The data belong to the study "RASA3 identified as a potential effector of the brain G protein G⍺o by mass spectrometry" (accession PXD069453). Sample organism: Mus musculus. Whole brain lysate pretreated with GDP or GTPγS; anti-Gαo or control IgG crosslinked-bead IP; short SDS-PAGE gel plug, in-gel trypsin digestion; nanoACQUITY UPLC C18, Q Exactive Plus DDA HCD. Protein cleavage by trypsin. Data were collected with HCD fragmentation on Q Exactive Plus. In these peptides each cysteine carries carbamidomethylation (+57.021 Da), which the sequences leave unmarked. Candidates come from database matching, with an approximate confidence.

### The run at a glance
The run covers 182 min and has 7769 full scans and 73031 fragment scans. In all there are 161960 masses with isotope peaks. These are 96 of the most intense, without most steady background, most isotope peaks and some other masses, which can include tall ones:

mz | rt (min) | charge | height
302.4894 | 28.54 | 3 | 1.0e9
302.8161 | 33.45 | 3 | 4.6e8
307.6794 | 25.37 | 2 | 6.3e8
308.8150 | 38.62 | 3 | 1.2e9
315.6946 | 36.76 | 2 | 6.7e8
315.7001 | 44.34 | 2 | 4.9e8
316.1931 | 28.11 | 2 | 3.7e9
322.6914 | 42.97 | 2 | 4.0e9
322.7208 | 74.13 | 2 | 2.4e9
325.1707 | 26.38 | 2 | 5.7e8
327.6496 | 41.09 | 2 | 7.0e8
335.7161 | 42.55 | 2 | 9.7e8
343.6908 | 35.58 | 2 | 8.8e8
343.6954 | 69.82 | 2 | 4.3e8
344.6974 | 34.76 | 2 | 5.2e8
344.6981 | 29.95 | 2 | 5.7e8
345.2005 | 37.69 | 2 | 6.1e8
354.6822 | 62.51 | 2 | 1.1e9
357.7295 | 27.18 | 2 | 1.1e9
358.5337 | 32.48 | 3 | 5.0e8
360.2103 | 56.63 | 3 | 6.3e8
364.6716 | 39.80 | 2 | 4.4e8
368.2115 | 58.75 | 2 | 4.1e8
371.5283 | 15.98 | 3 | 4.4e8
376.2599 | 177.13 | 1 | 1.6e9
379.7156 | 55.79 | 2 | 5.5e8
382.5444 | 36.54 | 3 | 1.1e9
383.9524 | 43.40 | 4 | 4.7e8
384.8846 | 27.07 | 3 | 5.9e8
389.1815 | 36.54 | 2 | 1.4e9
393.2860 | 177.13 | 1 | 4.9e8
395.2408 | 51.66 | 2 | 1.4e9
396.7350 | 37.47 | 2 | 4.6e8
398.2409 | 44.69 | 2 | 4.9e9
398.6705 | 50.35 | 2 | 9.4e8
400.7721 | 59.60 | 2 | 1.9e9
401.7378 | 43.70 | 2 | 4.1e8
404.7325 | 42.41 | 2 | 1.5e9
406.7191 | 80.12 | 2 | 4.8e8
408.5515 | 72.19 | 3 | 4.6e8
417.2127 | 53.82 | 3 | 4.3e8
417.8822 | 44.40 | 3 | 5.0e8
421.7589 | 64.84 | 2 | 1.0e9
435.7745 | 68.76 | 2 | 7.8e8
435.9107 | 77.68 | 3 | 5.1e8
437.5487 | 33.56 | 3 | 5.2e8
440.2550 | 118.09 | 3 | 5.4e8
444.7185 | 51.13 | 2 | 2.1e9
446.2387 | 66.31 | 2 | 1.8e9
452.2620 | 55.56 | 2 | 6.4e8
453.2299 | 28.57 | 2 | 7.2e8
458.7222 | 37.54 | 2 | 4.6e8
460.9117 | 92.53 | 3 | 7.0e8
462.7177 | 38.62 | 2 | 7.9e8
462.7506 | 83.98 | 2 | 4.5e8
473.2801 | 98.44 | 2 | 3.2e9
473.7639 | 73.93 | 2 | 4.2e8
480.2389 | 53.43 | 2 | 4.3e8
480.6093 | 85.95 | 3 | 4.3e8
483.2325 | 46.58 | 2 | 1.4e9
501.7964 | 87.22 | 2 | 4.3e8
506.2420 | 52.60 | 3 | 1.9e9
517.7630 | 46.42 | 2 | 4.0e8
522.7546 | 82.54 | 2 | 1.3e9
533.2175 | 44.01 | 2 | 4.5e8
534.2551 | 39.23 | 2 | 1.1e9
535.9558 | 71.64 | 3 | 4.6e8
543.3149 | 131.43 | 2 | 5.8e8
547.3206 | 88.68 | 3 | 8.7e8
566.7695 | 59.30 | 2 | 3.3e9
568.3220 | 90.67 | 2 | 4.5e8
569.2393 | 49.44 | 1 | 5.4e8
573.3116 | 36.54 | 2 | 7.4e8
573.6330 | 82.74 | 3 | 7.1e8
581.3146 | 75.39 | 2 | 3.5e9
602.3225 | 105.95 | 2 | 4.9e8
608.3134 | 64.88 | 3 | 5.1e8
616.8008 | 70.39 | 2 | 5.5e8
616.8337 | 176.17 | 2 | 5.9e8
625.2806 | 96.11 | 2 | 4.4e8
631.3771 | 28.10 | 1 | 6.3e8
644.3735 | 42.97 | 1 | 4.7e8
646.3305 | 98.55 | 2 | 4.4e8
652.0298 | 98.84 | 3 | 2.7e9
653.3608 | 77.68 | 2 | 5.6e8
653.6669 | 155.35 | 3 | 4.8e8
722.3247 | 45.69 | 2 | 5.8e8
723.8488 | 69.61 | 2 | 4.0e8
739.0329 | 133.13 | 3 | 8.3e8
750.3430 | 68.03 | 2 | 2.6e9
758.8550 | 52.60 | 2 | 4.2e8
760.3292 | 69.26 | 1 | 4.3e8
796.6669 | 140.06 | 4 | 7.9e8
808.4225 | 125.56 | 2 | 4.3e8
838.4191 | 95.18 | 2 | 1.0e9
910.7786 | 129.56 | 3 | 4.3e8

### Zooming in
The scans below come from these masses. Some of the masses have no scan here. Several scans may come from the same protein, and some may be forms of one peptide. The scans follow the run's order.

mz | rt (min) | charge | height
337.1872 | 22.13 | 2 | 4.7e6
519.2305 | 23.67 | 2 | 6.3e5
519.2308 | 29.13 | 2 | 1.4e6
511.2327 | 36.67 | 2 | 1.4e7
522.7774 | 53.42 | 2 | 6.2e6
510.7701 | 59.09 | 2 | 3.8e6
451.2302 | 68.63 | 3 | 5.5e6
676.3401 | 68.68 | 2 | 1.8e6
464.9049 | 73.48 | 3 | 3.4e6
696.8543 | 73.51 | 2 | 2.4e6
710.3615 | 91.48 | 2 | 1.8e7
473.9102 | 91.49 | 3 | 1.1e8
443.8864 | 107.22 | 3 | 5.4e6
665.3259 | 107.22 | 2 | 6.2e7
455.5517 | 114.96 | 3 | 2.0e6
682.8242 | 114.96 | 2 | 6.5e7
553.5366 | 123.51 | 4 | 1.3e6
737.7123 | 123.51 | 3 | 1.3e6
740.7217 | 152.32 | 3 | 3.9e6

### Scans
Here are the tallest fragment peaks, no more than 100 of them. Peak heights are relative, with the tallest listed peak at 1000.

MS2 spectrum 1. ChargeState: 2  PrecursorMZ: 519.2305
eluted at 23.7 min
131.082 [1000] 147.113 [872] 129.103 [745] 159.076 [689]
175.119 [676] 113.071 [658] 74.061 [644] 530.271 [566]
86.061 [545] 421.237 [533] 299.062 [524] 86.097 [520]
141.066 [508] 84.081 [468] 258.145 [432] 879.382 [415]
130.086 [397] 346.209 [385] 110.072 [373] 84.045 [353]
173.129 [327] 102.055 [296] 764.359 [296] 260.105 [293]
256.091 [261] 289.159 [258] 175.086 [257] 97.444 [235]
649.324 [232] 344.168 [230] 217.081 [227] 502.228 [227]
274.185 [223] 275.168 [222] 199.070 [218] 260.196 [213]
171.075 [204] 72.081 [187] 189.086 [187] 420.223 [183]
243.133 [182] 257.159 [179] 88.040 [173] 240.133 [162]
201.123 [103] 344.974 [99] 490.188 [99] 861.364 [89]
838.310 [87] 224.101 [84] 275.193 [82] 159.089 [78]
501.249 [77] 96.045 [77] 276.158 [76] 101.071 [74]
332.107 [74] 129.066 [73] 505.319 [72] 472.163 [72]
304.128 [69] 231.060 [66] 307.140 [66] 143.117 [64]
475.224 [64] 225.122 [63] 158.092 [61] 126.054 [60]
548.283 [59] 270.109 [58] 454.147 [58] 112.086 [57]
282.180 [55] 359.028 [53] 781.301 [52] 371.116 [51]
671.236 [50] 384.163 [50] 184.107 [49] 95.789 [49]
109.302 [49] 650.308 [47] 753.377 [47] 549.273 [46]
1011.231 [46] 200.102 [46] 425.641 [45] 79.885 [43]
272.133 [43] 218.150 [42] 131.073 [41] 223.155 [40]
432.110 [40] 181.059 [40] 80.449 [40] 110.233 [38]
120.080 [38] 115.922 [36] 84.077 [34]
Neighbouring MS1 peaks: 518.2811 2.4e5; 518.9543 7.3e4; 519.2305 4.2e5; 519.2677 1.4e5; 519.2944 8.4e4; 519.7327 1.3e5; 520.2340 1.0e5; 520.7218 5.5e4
Labelled peaks: y1 +K (147.113); y2 +Q (275.168); y3 +A (346.209); y4 +W[Oxidation] (548.283); y5 +T (649.324); y6 +D (764.359); y7 +D (879.382); b2 +GT (159.076); y1-18 (129.103); y1-17 (130.086); y2-18 (257.159); y2-17 (258.145); y4-18 (530.271); y7-18 (861.364); b2-18 (141.066); b3-18 (256.091); b4-18 (371.116); b5-18 (472.163); a2 (131.082); int TDD (332.107); Imm-T (74.061); Imm-Q-17 (84.045); Imm-K-17 (84.081); Imm-D (88.040); Imm-Q (101.071); Imm-W (159.089)
Best hit: GTDDTW[Oxidation]AQK
Estimated probability: 90%

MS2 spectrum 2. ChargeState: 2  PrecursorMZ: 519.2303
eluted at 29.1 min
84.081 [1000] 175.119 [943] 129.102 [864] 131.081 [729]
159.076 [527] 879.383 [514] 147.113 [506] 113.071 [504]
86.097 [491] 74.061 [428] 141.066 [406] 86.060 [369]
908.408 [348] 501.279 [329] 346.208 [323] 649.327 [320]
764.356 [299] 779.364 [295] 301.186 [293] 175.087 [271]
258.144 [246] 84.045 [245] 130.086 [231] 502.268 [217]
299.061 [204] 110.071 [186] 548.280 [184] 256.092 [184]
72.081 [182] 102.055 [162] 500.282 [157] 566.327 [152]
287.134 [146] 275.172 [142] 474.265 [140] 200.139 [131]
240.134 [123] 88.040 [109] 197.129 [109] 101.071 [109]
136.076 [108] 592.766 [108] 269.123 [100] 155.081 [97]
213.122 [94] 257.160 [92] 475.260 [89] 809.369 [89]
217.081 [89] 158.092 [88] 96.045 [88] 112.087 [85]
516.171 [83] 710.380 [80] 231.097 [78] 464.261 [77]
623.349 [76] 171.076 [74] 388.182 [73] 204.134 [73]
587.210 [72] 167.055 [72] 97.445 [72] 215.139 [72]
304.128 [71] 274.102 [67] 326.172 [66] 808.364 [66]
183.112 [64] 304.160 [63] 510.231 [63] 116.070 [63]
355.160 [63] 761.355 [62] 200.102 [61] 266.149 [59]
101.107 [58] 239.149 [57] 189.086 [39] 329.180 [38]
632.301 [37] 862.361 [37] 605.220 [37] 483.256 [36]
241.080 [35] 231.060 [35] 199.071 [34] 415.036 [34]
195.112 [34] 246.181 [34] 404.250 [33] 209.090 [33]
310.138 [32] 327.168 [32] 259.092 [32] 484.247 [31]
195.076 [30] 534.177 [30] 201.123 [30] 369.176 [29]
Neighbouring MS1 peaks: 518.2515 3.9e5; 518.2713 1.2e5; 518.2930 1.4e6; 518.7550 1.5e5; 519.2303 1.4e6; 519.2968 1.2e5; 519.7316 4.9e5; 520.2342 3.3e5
The same precursor as scan 1, but 5 min later. The peaks in common include scan 1's b2, y1, y2, y3, y4, y5, y6 and y7.
Labelled peaks: y1 +K (147.113); y2 +Q (275.172); y3 +A (346.208); y4 +W[Oxidation] (548.280); y5 +T (649.327); y6 +D (764.356); y7 +D (879.383); b2 +GT (159.076); b3 +D (274.102); y1-18 (129.102); y1-17 (130.086); y2-18 (257.160); y2-17 (258.144); y3-17 (329.180); y5-17 (632.301); y7-17 (862.361); b2-18 (141.066); b3-18 (256.092); a2 (131.081); Imm-T (74.061); Imm-Q-17 (84.045); Imm-K-17 (84.081); Imm-D (88.040); Imm-Q (101.071); Imm-K (101.107)
Best hit: GTDDTW[Oxidation]AQK
Estimated probability: 90%

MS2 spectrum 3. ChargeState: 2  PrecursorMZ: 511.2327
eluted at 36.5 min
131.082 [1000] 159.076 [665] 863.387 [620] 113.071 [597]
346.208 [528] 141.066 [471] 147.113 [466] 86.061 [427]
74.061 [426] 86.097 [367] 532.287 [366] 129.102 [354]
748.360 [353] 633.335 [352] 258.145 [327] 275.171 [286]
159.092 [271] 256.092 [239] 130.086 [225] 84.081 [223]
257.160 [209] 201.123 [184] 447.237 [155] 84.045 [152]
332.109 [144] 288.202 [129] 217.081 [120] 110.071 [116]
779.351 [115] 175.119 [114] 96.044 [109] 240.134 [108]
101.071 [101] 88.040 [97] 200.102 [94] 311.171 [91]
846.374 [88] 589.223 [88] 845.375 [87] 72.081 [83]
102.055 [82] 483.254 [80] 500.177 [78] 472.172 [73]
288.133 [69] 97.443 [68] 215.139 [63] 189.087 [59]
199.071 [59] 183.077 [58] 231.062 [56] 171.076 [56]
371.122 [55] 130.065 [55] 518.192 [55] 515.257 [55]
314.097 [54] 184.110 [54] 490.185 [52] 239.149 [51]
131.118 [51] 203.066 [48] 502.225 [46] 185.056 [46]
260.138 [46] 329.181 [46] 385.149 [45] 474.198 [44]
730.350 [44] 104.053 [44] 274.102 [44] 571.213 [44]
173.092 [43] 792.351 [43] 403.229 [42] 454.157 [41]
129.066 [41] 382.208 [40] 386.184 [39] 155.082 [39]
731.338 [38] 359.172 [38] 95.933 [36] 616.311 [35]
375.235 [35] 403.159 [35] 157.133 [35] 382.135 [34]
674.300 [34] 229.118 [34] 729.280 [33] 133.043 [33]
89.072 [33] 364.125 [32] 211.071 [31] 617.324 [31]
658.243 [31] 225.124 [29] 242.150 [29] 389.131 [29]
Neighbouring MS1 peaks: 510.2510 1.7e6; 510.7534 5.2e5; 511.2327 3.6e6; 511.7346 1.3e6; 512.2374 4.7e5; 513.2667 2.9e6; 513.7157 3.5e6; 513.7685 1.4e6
Relative to scan 2, this peptide measures about 16.00 Da lighter. Shared peaks include scan 2's b2, b3, y1, y2 and y3. Moved by the same mass: scan 2's y4 to 532.287, y5 to 633.335, y6 to 748.360, y7 to 863.387.
Labelled peaks: y1 +K (147.113); y2 +Q (275.171); y3 +A (346.208); y4 +W (532.287); y5 +T (633.335); y6 +D (748.360); y7 +D (863.387); b2 +GT (159.076); b3 +D (274.102); b4 +D (389.131); y1-18 (129.102); y1-17 (130.086); y2-18 (257.160); y2-17 (258.145); y3-17 (329.181); y4-17 (515.257); y5-17 (616.311); y6-18 (730.350); y6-17 (731.338); y7-18 (845.375); b2-18 (141.066); b3-18 (256.092); b4-18 (371.122); b5-18 (472.172); b6-18 (658.243); b7-18 (729.280); a2 (131.082); p-18(2+) (502.225); int TD-28 (189.087); int TD-18 (199.071); int AQ (200.102); int DD-28 (203.066); int TD (217.081); int DD (231.062); int TW-28 (260.138); int TW (288.133); int TDD-18 (314.097); int TDD (332.109); int TWA (359.172); int DTW-18 (385.149); int WAQ (386.184); int DTW (403.159); int DTWA (474.198); int DDTW (518.192); Imm-T (74.061); Imm-Q-17 (84.045); Imm-K-17 (84.081); Imm-D (88.040); Imm-Q (101.071); Imm-W (159.092); y7-18 13C (846.374)
Best hit: GTDDTWAQK
Estimated probability: 99%

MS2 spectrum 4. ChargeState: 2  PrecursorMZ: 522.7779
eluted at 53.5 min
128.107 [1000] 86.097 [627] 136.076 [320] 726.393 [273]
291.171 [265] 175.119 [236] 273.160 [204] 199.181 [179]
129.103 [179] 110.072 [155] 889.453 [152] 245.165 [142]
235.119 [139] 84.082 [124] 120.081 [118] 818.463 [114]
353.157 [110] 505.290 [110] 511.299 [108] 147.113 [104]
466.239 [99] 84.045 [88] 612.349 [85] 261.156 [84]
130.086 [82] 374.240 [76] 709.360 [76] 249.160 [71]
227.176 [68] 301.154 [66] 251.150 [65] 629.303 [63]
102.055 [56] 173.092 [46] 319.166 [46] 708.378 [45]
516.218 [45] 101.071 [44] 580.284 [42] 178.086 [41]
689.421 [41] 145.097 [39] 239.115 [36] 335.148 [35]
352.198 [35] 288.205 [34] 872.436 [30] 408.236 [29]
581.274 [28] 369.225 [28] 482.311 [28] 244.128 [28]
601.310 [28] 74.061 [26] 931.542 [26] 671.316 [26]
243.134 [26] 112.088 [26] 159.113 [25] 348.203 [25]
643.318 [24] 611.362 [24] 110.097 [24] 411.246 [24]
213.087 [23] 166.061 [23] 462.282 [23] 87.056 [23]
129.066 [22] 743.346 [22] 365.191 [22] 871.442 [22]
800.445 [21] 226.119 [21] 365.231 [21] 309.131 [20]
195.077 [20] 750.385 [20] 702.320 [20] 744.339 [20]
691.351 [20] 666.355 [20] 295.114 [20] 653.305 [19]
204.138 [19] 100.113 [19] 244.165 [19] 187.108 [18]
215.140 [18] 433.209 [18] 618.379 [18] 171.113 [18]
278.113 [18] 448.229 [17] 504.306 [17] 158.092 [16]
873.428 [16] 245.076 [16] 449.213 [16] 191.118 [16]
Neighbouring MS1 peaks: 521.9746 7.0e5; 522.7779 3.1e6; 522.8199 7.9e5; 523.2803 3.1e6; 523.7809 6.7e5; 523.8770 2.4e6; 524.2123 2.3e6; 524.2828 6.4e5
Labelled peaks: y1 +K (147.113); y2 +N (261.156); y3 +L (374.240); y4 +H (511.299); y5 +T (612.349); y6 +N (726.393); y7 +Y (889.453); b2 +[Acetyl]-LY (319.166); b3 +N (433.209); b5 +TH (671.316); y1-18 (129.103); y1-17 (130.086); y2-17 (244.128); y6-18 (708.378); y6-17 (709.360); y7-18 (871.442); b2-18 (301.154); b5-18 (653.305); a1 (128.107); a2 (291.171); a5 (643.318); int TH (239.115); int HL (251.150); int YN (278.113); int NTH-18 (335.148); int THL (352.198); int NTH (353.157); int HLN (365.191); int NTHL (466.239); int YNTH (516.218); Imm-T (74.061); Imm-K-17 (84.082); Imm-L/I (86.097); Imm-N (87.056); Imm-H (110.072); Imm-Y (136.076)
Best hit: [Acetyl]-LYNTHLNK
Estimated probability: 80%
Next best: something else, 20%

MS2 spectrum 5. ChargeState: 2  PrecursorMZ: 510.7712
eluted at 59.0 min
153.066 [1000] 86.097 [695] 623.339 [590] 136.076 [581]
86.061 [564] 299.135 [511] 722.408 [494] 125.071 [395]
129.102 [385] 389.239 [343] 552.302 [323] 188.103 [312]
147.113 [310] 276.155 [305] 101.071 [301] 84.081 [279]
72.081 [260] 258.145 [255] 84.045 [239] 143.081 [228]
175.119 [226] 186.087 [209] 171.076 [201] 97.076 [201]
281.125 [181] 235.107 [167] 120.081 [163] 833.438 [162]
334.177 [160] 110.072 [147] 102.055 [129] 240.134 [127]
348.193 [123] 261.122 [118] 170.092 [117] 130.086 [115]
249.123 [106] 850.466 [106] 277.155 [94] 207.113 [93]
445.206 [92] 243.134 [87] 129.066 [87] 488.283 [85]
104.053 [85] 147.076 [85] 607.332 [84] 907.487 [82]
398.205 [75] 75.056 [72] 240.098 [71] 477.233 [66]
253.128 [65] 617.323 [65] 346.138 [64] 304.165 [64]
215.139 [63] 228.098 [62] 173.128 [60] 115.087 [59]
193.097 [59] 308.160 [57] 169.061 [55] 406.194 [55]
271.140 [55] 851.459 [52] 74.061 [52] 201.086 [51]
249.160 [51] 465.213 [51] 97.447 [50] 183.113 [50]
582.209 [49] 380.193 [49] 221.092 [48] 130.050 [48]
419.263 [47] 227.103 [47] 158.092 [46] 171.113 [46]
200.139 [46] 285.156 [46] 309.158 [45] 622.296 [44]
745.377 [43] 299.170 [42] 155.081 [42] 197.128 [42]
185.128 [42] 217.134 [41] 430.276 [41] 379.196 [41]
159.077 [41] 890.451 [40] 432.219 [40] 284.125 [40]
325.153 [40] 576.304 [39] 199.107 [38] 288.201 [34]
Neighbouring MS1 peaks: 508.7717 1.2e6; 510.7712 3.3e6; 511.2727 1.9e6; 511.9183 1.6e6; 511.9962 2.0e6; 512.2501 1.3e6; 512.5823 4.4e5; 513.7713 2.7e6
Labelled peaks: y1 +K (147.113); y2 +E (276.155); y3 +L (389.239); y4 +Y (552.302); y5 +A (623.339); y6 +V (722.408); y7 +Q (850.466); y8 +G (907.487); b2 +[Acetyl]-AG (171.076); b3 +Q (299.135); b4 +V (398.205); y1-18 (129.102); y1-17 (130.086); y2-18 (258.145); y7-17 (833.438); b2-18 (153.066); b3-18 (281.125); b4-18 (380.193); a1 (86.061); a2 (143.081); a3 (271.140); int GQ-28 (158.092); int VA (171.113); int GQ (186.087); int AY-28 (207.113); int LE-28 (215.139); int AY (235.107); int LE (243.134); int YL-28 (249.160); int YL (277.155); int GQV (285.156); int QVA (299.170); int VAY (334.177); int AYL (348.193); int YLE (406.194); int AYLE (477.233); Imm-V (72.081); Imm-E-18 (84.045); Imm-K-17 (84.081); Imm-L/I (86.097); Imm-Q (101.071); Imm-E (102.055); Imm-Y (136.076)
Best hit: [Acetyl]-AGQVAYLEK
Estimated probability: 85%
Next best: something else, 15%

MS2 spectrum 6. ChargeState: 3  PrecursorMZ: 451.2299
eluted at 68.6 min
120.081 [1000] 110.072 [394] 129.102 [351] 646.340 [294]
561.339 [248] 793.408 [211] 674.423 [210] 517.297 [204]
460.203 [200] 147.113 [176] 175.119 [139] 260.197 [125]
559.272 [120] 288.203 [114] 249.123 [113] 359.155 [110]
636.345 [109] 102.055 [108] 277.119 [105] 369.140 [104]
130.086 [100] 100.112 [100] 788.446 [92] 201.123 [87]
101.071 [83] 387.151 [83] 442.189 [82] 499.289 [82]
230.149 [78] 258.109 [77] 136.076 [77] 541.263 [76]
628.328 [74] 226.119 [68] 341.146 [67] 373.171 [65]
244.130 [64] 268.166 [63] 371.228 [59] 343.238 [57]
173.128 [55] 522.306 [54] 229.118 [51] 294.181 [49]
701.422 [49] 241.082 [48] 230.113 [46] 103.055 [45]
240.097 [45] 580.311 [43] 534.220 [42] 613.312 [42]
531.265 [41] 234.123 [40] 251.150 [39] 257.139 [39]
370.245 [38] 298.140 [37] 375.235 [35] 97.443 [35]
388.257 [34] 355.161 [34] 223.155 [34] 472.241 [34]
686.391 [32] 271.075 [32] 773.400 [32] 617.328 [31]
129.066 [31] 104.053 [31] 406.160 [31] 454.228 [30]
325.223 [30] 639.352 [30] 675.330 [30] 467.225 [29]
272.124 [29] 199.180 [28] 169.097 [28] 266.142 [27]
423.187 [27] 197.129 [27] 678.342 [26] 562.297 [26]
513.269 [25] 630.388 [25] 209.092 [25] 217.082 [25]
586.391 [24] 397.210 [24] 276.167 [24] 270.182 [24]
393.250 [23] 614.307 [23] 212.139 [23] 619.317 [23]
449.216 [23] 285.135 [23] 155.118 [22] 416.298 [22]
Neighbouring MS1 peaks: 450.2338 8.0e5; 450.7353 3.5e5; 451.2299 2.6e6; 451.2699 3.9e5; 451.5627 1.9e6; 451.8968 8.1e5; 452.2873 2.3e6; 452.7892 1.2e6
Labelled peaks: y1 +K (147.113); y2 +I (260.197); y3 +Q (388.257); y4 +E (517.297); y5 +E (646.340); y6 +F (793.408); y6(2+) (397.210); b2 +N[Deamidated]K (244.130); b3 +D (359.155); b4 +T (460.203); b5 +V (559.272); y1-18 (129.102); y1-17 (130.086); y3-18 (370.245); y3-17 (371.228); y4-18 (499.289); y5-18 (628.328); b2-18 (226.119); b3-18 (341.146); b4-18 (442.189); b5-18 (541.263); int EEQ-18 (369.140); int EEQ (387.151); int FEE (406.160); int FEEQ (534.220); Imm-Q (101.071); Imm-E (102.055); Imm-F (120.081)
Best hit: N[Deamidated]KDTVFEEQIK
Estimated probability: 98%

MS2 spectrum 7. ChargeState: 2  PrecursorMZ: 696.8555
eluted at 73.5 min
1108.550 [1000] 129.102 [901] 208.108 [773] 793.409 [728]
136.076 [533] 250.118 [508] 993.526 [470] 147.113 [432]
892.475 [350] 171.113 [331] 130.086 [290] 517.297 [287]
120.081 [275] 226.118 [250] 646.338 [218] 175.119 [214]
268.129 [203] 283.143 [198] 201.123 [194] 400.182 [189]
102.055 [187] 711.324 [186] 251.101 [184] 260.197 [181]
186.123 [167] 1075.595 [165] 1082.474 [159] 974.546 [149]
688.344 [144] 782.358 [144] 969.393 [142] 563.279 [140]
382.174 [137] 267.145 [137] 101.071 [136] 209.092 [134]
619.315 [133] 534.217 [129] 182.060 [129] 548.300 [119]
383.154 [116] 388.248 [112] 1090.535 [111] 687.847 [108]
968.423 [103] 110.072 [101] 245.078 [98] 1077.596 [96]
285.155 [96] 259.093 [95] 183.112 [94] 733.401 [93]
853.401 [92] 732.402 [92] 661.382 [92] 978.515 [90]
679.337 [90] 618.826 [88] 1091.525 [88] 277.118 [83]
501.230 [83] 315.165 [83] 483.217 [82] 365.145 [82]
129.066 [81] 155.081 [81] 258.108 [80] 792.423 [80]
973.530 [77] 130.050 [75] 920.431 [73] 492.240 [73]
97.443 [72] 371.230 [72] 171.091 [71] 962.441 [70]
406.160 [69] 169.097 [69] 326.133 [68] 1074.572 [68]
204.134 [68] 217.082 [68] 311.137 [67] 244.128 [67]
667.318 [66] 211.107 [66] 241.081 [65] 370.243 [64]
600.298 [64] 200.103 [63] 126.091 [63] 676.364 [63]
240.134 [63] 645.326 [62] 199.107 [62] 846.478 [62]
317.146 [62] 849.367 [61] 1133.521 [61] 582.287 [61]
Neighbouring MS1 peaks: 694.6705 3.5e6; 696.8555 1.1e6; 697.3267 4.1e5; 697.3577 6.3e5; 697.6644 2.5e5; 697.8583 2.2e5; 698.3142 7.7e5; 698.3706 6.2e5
Against scan 6, this peptide measures about 41.03 Da heavier. Recurring here: scan 6's y1, y2, y4, y5 and y6. Moved by the same mass: scan 6's b2 to 285.155, b3 to 400.182, b4 to 501.230, b5 to 600.298.
Labelled peaks: y1 +K (147.113); y2 +I (260.197); y4 +EQ (517.297); y5 +E (646.338); y6 +F (793.409); y7 +V (892.475); y8 +T (993.526); y9 +D (1108.550); y10(2+) +K (618.826); b2 +[Acetyl]-NK (285.155); b3 +D (400.182); b4 +T (501.230); b5 +V (600.298); y1-18 (129.102); y1-17 (130.086); y3-18 (370.243); y3-17 (371.230); y9-18 (1090.535); y9-17 (1091.525); b2-18 (267.145); b2-17 (268.129); b3-18 (382.174); b3-17 (383.154); b4-18 (483.217); b5-18 (582.287); a1 (129.066); p-18(2+) (687.847); p-17(2+) (688.344); int FEE (406.160); int FEEQ (534.217); Imm-Q (101.071); Imm-E (102.055); Imm-F (120.081)
Best hit: [Acetyl]-NKDTVFEEQIK
Estimated probability: 90%

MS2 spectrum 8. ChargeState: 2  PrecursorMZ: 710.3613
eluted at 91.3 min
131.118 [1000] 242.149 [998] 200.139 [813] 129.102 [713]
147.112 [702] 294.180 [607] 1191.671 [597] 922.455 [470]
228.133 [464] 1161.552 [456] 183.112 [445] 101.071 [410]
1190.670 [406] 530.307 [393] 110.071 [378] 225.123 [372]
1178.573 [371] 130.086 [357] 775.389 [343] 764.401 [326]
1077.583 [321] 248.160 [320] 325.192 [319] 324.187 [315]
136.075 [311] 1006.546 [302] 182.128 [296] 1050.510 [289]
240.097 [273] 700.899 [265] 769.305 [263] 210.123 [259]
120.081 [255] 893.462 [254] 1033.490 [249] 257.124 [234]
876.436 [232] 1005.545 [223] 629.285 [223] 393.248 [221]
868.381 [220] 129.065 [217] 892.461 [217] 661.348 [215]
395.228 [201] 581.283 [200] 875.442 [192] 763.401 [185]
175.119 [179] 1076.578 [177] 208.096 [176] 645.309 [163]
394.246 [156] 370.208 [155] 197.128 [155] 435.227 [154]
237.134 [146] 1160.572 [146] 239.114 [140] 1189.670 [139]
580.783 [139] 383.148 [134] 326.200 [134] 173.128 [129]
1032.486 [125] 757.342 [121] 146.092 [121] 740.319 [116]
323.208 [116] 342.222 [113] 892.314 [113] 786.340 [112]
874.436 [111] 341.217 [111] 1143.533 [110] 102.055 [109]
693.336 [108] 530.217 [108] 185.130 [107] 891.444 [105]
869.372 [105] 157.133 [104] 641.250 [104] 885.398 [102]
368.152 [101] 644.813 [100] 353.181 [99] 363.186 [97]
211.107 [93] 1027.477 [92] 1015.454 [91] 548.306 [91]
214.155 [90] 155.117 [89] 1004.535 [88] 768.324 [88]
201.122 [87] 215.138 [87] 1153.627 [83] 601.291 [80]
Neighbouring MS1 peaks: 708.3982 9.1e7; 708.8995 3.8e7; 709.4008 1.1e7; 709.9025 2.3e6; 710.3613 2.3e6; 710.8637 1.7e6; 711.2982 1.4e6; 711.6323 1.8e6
Labelled peaks: y1 +K (147.112); y2 +F (294.180); y3 +V (393.248); y4 +H (530.307); y5 +M (661.348); y6 +N (775.389); y7 +F (922.455); y8 +Q (1050.510); y9 +Q (1178.573); b2 +LQ (242.149); b3 +Q (370.208); b8 (1027.477); y1-18 (129.102); y1-17 (130.086); y8-17 (1033.490); y9-17 (1161.552); y9-17(2+) (581.283); y10-17(2+) (645.309); b2-17 (225.123); b3-17 (353.181); a2 (214.155); int NMH (383.148); int FNMH (530.217); Imm-Q (101.071); Imm-H (110.071); Imm-F (120.081)
Best hit: LQQQFNMHVFK
Estimated probability: 99%

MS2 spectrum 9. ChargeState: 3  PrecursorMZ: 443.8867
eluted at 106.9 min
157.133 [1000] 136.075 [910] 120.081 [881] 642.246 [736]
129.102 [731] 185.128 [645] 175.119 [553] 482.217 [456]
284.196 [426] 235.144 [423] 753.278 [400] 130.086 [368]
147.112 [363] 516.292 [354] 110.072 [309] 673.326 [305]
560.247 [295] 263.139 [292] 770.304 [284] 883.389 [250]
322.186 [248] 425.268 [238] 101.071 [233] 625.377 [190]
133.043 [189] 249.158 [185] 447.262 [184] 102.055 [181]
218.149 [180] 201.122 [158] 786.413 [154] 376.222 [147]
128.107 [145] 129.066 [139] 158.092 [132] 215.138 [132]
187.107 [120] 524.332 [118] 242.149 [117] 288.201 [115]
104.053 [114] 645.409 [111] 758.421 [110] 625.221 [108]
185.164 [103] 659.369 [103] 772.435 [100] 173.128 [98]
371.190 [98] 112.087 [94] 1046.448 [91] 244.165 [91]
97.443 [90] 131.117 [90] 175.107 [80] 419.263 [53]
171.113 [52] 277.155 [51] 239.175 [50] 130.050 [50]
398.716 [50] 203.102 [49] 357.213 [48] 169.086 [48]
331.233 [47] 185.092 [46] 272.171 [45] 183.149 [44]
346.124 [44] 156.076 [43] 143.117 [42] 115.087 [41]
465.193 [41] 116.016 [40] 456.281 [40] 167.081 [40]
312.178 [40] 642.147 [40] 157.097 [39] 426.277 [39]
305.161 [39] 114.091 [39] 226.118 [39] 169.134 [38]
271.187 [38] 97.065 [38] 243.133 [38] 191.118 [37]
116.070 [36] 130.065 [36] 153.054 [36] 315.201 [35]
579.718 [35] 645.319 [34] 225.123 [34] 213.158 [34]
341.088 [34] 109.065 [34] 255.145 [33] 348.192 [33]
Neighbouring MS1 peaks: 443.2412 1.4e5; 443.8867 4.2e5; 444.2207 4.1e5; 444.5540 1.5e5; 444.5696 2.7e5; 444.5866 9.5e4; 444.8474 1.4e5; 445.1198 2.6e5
Labelled peaks: y1 +R (175.119); y2 +F (322.186); y3 +C (482.217); y4 +C (642.246); y5 +Q (770.304); y6 +L (883.389); y7 +Y (1046.448); b2 +AI (185.128); b3 +V (284.196); b4 +Y (447.262); y1-17 (158.092); y2-17 (305.161); y3-17 (465.193); y4-17 (625.221); y5-17 (753.278); a2 (157.133); a4 (419.263); int IV-28 (185.164); int IV (213.158); int VY-28 (235.144); int LQ (242.149); int YL-28 (249.158); int VY (263.139); int YL (277.155); int IVY (376.222); Imm-Q (101.071); Imm-R-17 (112.087); Imm-F (120.081); Imm-C(cam) (133.043); Imm-Y (136.075)
Best hit: AIVYLQCCFR
Estimated probability: 99%

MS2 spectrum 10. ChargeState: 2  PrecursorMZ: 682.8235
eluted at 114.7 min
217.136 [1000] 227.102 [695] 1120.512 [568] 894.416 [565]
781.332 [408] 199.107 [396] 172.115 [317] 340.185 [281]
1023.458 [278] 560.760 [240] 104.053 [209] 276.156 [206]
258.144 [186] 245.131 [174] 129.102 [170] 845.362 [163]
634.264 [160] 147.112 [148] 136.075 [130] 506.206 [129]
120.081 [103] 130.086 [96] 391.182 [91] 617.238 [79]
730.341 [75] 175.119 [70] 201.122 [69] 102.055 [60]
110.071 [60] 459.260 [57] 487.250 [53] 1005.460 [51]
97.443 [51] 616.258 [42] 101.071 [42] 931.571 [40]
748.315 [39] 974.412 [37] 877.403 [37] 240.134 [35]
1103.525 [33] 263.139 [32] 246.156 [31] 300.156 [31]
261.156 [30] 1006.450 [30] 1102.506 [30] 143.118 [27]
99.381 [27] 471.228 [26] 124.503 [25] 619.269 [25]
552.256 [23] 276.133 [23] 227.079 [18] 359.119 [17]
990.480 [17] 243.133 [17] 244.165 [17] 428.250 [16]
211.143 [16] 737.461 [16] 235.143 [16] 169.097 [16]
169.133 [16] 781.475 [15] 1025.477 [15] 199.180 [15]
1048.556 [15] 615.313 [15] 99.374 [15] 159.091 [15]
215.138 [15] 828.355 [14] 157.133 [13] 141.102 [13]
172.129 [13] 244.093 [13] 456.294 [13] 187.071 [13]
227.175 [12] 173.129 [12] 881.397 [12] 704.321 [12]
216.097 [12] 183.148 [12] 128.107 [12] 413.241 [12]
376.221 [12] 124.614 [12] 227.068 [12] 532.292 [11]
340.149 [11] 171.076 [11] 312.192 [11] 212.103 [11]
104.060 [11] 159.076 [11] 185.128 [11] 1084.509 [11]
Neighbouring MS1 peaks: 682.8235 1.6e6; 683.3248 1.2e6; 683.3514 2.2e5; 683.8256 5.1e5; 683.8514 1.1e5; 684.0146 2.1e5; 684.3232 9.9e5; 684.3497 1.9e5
Labelled peaks: y1 +K (147.112); y2 +E (276.156); y3 +D (391.182); y4 +D (506.206); y5 +Q (634.264); y6 +F (781.332); y7 +L (894.416); y8 +E (1023.458); y9 +P (1120.512); y9(2+) (560.760); b2 +ML (245.131); b4 +PE (471.228); y1-18 (129.102); y1-17 (130.086); y2-18 (258.144); y5-18 (616.258); y5-17 (617.238); y9-18 (1102.506); a2 (217.136); int LP-28 (183.148); int PE-28 (199.107); int LP (211.143); int EL-28 (215.138); int QD-28 (216.097); int PE (227.102); int EL (243.133); int QD (244.093); int LF (261.156); int FQ (276.133); int LPE (340.185); int QDD (359.119); int PELF (487.250); int PELFQ (615.313); int PELFQD (730.341); Imm-Q (101.071); Imm-E (102.055); Imm-M (104.053); Imm-F (120.081)
Best hit: MLPELFQDDEK
Estimated probability: 99%

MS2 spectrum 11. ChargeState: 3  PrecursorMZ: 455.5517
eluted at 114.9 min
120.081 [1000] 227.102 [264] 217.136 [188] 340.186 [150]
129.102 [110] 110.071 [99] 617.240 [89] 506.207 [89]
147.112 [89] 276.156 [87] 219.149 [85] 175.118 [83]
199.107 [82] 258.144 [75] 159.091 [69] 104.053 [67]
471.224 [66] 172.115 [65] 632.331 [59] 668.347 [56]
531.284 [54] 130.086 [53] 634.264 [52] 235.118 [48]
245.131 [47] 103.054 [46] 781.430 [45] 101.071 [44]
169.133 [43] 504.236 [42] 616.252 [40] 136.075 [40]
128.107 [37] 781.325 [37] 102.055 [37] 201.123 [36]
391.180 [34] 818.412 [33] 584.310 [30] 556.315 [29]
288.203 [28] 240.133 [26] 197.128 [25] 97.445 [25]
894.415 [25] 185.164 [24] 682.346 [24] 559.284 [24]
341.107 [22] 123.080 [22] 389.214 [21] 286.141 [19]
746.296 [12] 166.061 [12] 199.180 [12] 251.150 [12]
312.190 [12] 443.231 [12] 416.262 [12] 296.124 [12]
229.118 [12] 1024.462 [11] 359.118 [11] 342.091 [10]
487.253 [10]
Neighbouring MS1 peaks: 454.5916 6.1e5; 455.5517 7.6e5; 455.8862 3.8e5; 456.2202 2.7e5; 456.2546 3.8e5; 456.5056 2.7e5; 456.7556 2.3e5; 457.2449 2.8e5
Same neutral mass as scan 10, in a different charge state and at about the same time. Shared peaks include scan 10's b4, y1, y2, y3, y4, y5, y6 and y7.
Labelled peaks: y1 +K (147.112); y2 +E (276.156); y3 +D (391.180); y4 +D (506.207); y5 +Q (634.264); y6 +F (781.325); y7 +L (894.415); b2 +ML (245.131); b4 +PE (471.224); b5 +L (584.310); y1-18 (129.102); y1-17 (130.086); y2-18 (258.144); y5-18 (616.252); y5-17 (617.240); a2 (217.136); a4 (443.231); a5 (556.315); int PE-28 (199.107); int PE (227.102); int LPE (340.186); int QDD (359.118); int LFQ (389.214); int PELF (487.253); Imm-Q (101.071); Imm-E (102.055); Imm-M (104.053); Imm-F (120.081)
Best hit: MLPELFQDDEK
Estimated probability: 99%

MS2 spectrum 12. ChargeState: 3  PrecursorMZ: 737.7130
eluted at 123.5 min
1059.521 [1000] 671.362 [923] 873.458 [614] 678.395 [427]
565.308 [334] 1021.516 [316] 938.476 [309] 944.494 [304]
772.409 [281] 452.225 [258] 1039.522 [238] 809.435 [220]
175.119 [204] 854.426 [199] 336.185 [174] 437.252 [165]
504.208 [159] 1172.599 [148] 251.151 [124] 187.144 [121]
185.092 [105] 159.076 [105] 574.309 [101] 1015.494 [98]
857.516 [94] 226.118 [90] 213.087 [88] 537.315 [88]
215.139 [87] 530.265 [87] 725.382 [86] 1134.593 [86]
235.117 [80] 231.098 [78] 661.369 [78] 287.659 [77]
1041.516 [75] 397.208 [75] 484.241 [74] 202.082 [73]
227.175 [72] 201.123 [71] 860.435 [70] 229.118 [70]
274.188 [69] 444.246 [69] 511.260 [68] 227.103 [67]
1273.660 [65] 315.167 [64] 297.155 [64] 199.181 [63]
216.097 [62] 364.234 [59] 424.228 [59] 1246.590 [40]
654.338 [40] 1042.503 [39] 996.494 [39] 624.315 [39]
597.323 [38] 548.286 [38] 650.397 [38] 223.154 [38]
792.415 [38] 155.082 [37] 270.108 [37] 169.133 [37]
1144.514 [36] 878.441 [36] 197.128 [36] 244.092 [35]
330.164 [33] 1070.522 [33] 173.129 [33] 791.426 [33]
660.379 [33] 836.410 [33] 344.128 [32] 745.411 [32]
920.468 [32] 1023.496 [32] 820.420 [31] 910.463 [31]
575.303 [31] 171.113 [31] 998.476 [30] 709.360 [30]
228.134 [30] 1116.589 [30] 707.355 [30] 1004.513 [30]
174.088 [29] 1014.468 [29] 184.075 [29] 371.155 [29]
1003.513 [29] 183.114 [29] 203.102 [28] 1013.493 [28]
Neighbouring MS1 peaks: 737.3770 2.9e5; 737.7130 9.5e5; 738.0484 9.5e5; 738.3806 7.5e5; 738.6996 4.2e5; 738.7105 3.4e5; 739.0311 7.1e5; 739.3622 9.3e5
Labelled peaks: y1 +R (175.119); y2 +V (274.188); y3 +Y (437.252); y4 +H (574.309); y4(2+) (287.659); y5 +P (671.362); y5(2+) (336.185); y6 +T (772.409); y7 +T (873.458); y8 +A (944.494); y9 +N[Deamidated] (1059.521); y9(2+) (530.265); y10 +L (1172.599); y11 +T (1273.660); b2 +NS (202.082); b3 +L (315.167); b4 +H (452.225); b5 +L (565.308); b6 +L (678.395); b7 +M (809.435); b8 +E (938.476); b9 +T (1039.522); y5-17 (654.338); y9-18 (1041.516); y9-17 (1042.503); b3-18 (297.155); b5-17 (548.286); b6-18 (660.379); b6-17 (661.369); b7-18 (791.426); b7-17 (792.415); b8-18 (920.468); b9-18 (1021.516); b9-18(2+) (511.260); b10-18 (1134.593); a2 (174.088); a4 (424.228); a5 (537.315); a6 (650.397); int SL-28 (173.129); int SL-18 (183.114); int TT-18 (185.092); int TL-28 (187.144); int TL-18 (197.128); int LL-28 (199.181); int SL (201.123); int TT (203.102); int ET-18 (213.087); int TL (215.139); int LH-28 (223.154); int LL (227.175); int LN[Deamidated] (229.118); int ET (231.098); int PH (235.117); int LH (251.151); int TLN[Deamidated] (330.164); int LHL (364.234)
Best hit: NSLHLLMETLN[Deamidated]ATTPHYVR
Estimated probability: 99%

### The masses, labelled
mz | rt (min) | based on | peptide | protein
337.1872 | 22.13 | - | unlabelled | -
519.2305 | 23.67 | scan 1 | GTDDTW[Oxidation]AQK | Myo5a
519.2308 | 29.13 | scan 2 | GTDDTW[Oxidation]AQK | Myo5a
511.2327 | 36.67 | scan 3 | GTDDTWAQK | Myo5a
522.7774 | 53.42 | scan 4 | [Acetyl]-LYNTHLNK (uncertain) | Myo5a, if the peptide is right
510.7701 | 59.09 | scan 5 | [Acetyl]-AGQVAYLEK | Myo5a (or a close relative)
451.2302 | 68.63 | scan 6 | N[Deamidated]KDTVFEEQIK | Myo5a
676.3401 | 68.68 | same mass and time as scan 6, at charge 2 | N[Deamidated]KDTVFEEQIK | Myo5a
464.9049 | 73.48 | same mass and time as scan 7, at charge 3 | [Acetyl]-NKDTVFEEQIK | Myo5a
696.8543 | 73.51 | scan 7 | [Acetyl]-NKDTVFEEQIK | Myo5a
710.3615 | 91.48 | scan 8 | LQQQFNMHVFK | Myo5a
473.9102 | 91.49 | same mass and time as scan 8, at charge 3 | LQQQFNMHVFK | Myo5a
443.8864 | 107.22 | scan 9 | AIVYLQCCFR | Myo5a
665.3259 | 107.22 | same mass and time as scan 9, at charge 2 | AIVYLQCCFR | Myo5a
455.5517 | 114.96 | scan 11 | MLPELFQDDEK | Myo5a
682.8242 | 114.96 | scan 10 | MLPELFQDDEK | Myo5a
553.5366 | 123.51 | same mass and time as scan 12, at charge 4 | NSLHLLMETLN[Deamidated]ATTPHYVR | Myo5a
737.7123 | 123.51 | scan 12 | NSLHLLMETLN[Deamidated]ATTPHYVR | Myo5a
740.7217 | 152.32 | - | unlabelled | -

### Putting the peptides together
- Scans 1, 2, 3, 5, 6, 7, 8, 9, 10, 11 and 12: 7 peptides of Unconventional myosin-Va (Myo5a, Q99104). These scans cover residues 461-471, 518-526, 568-578, 587-597, 641-659, 752-760 and 888-897 of its 1853 residues. 1 of the peptides could also come from a close relative. Scan 4 may belong here too.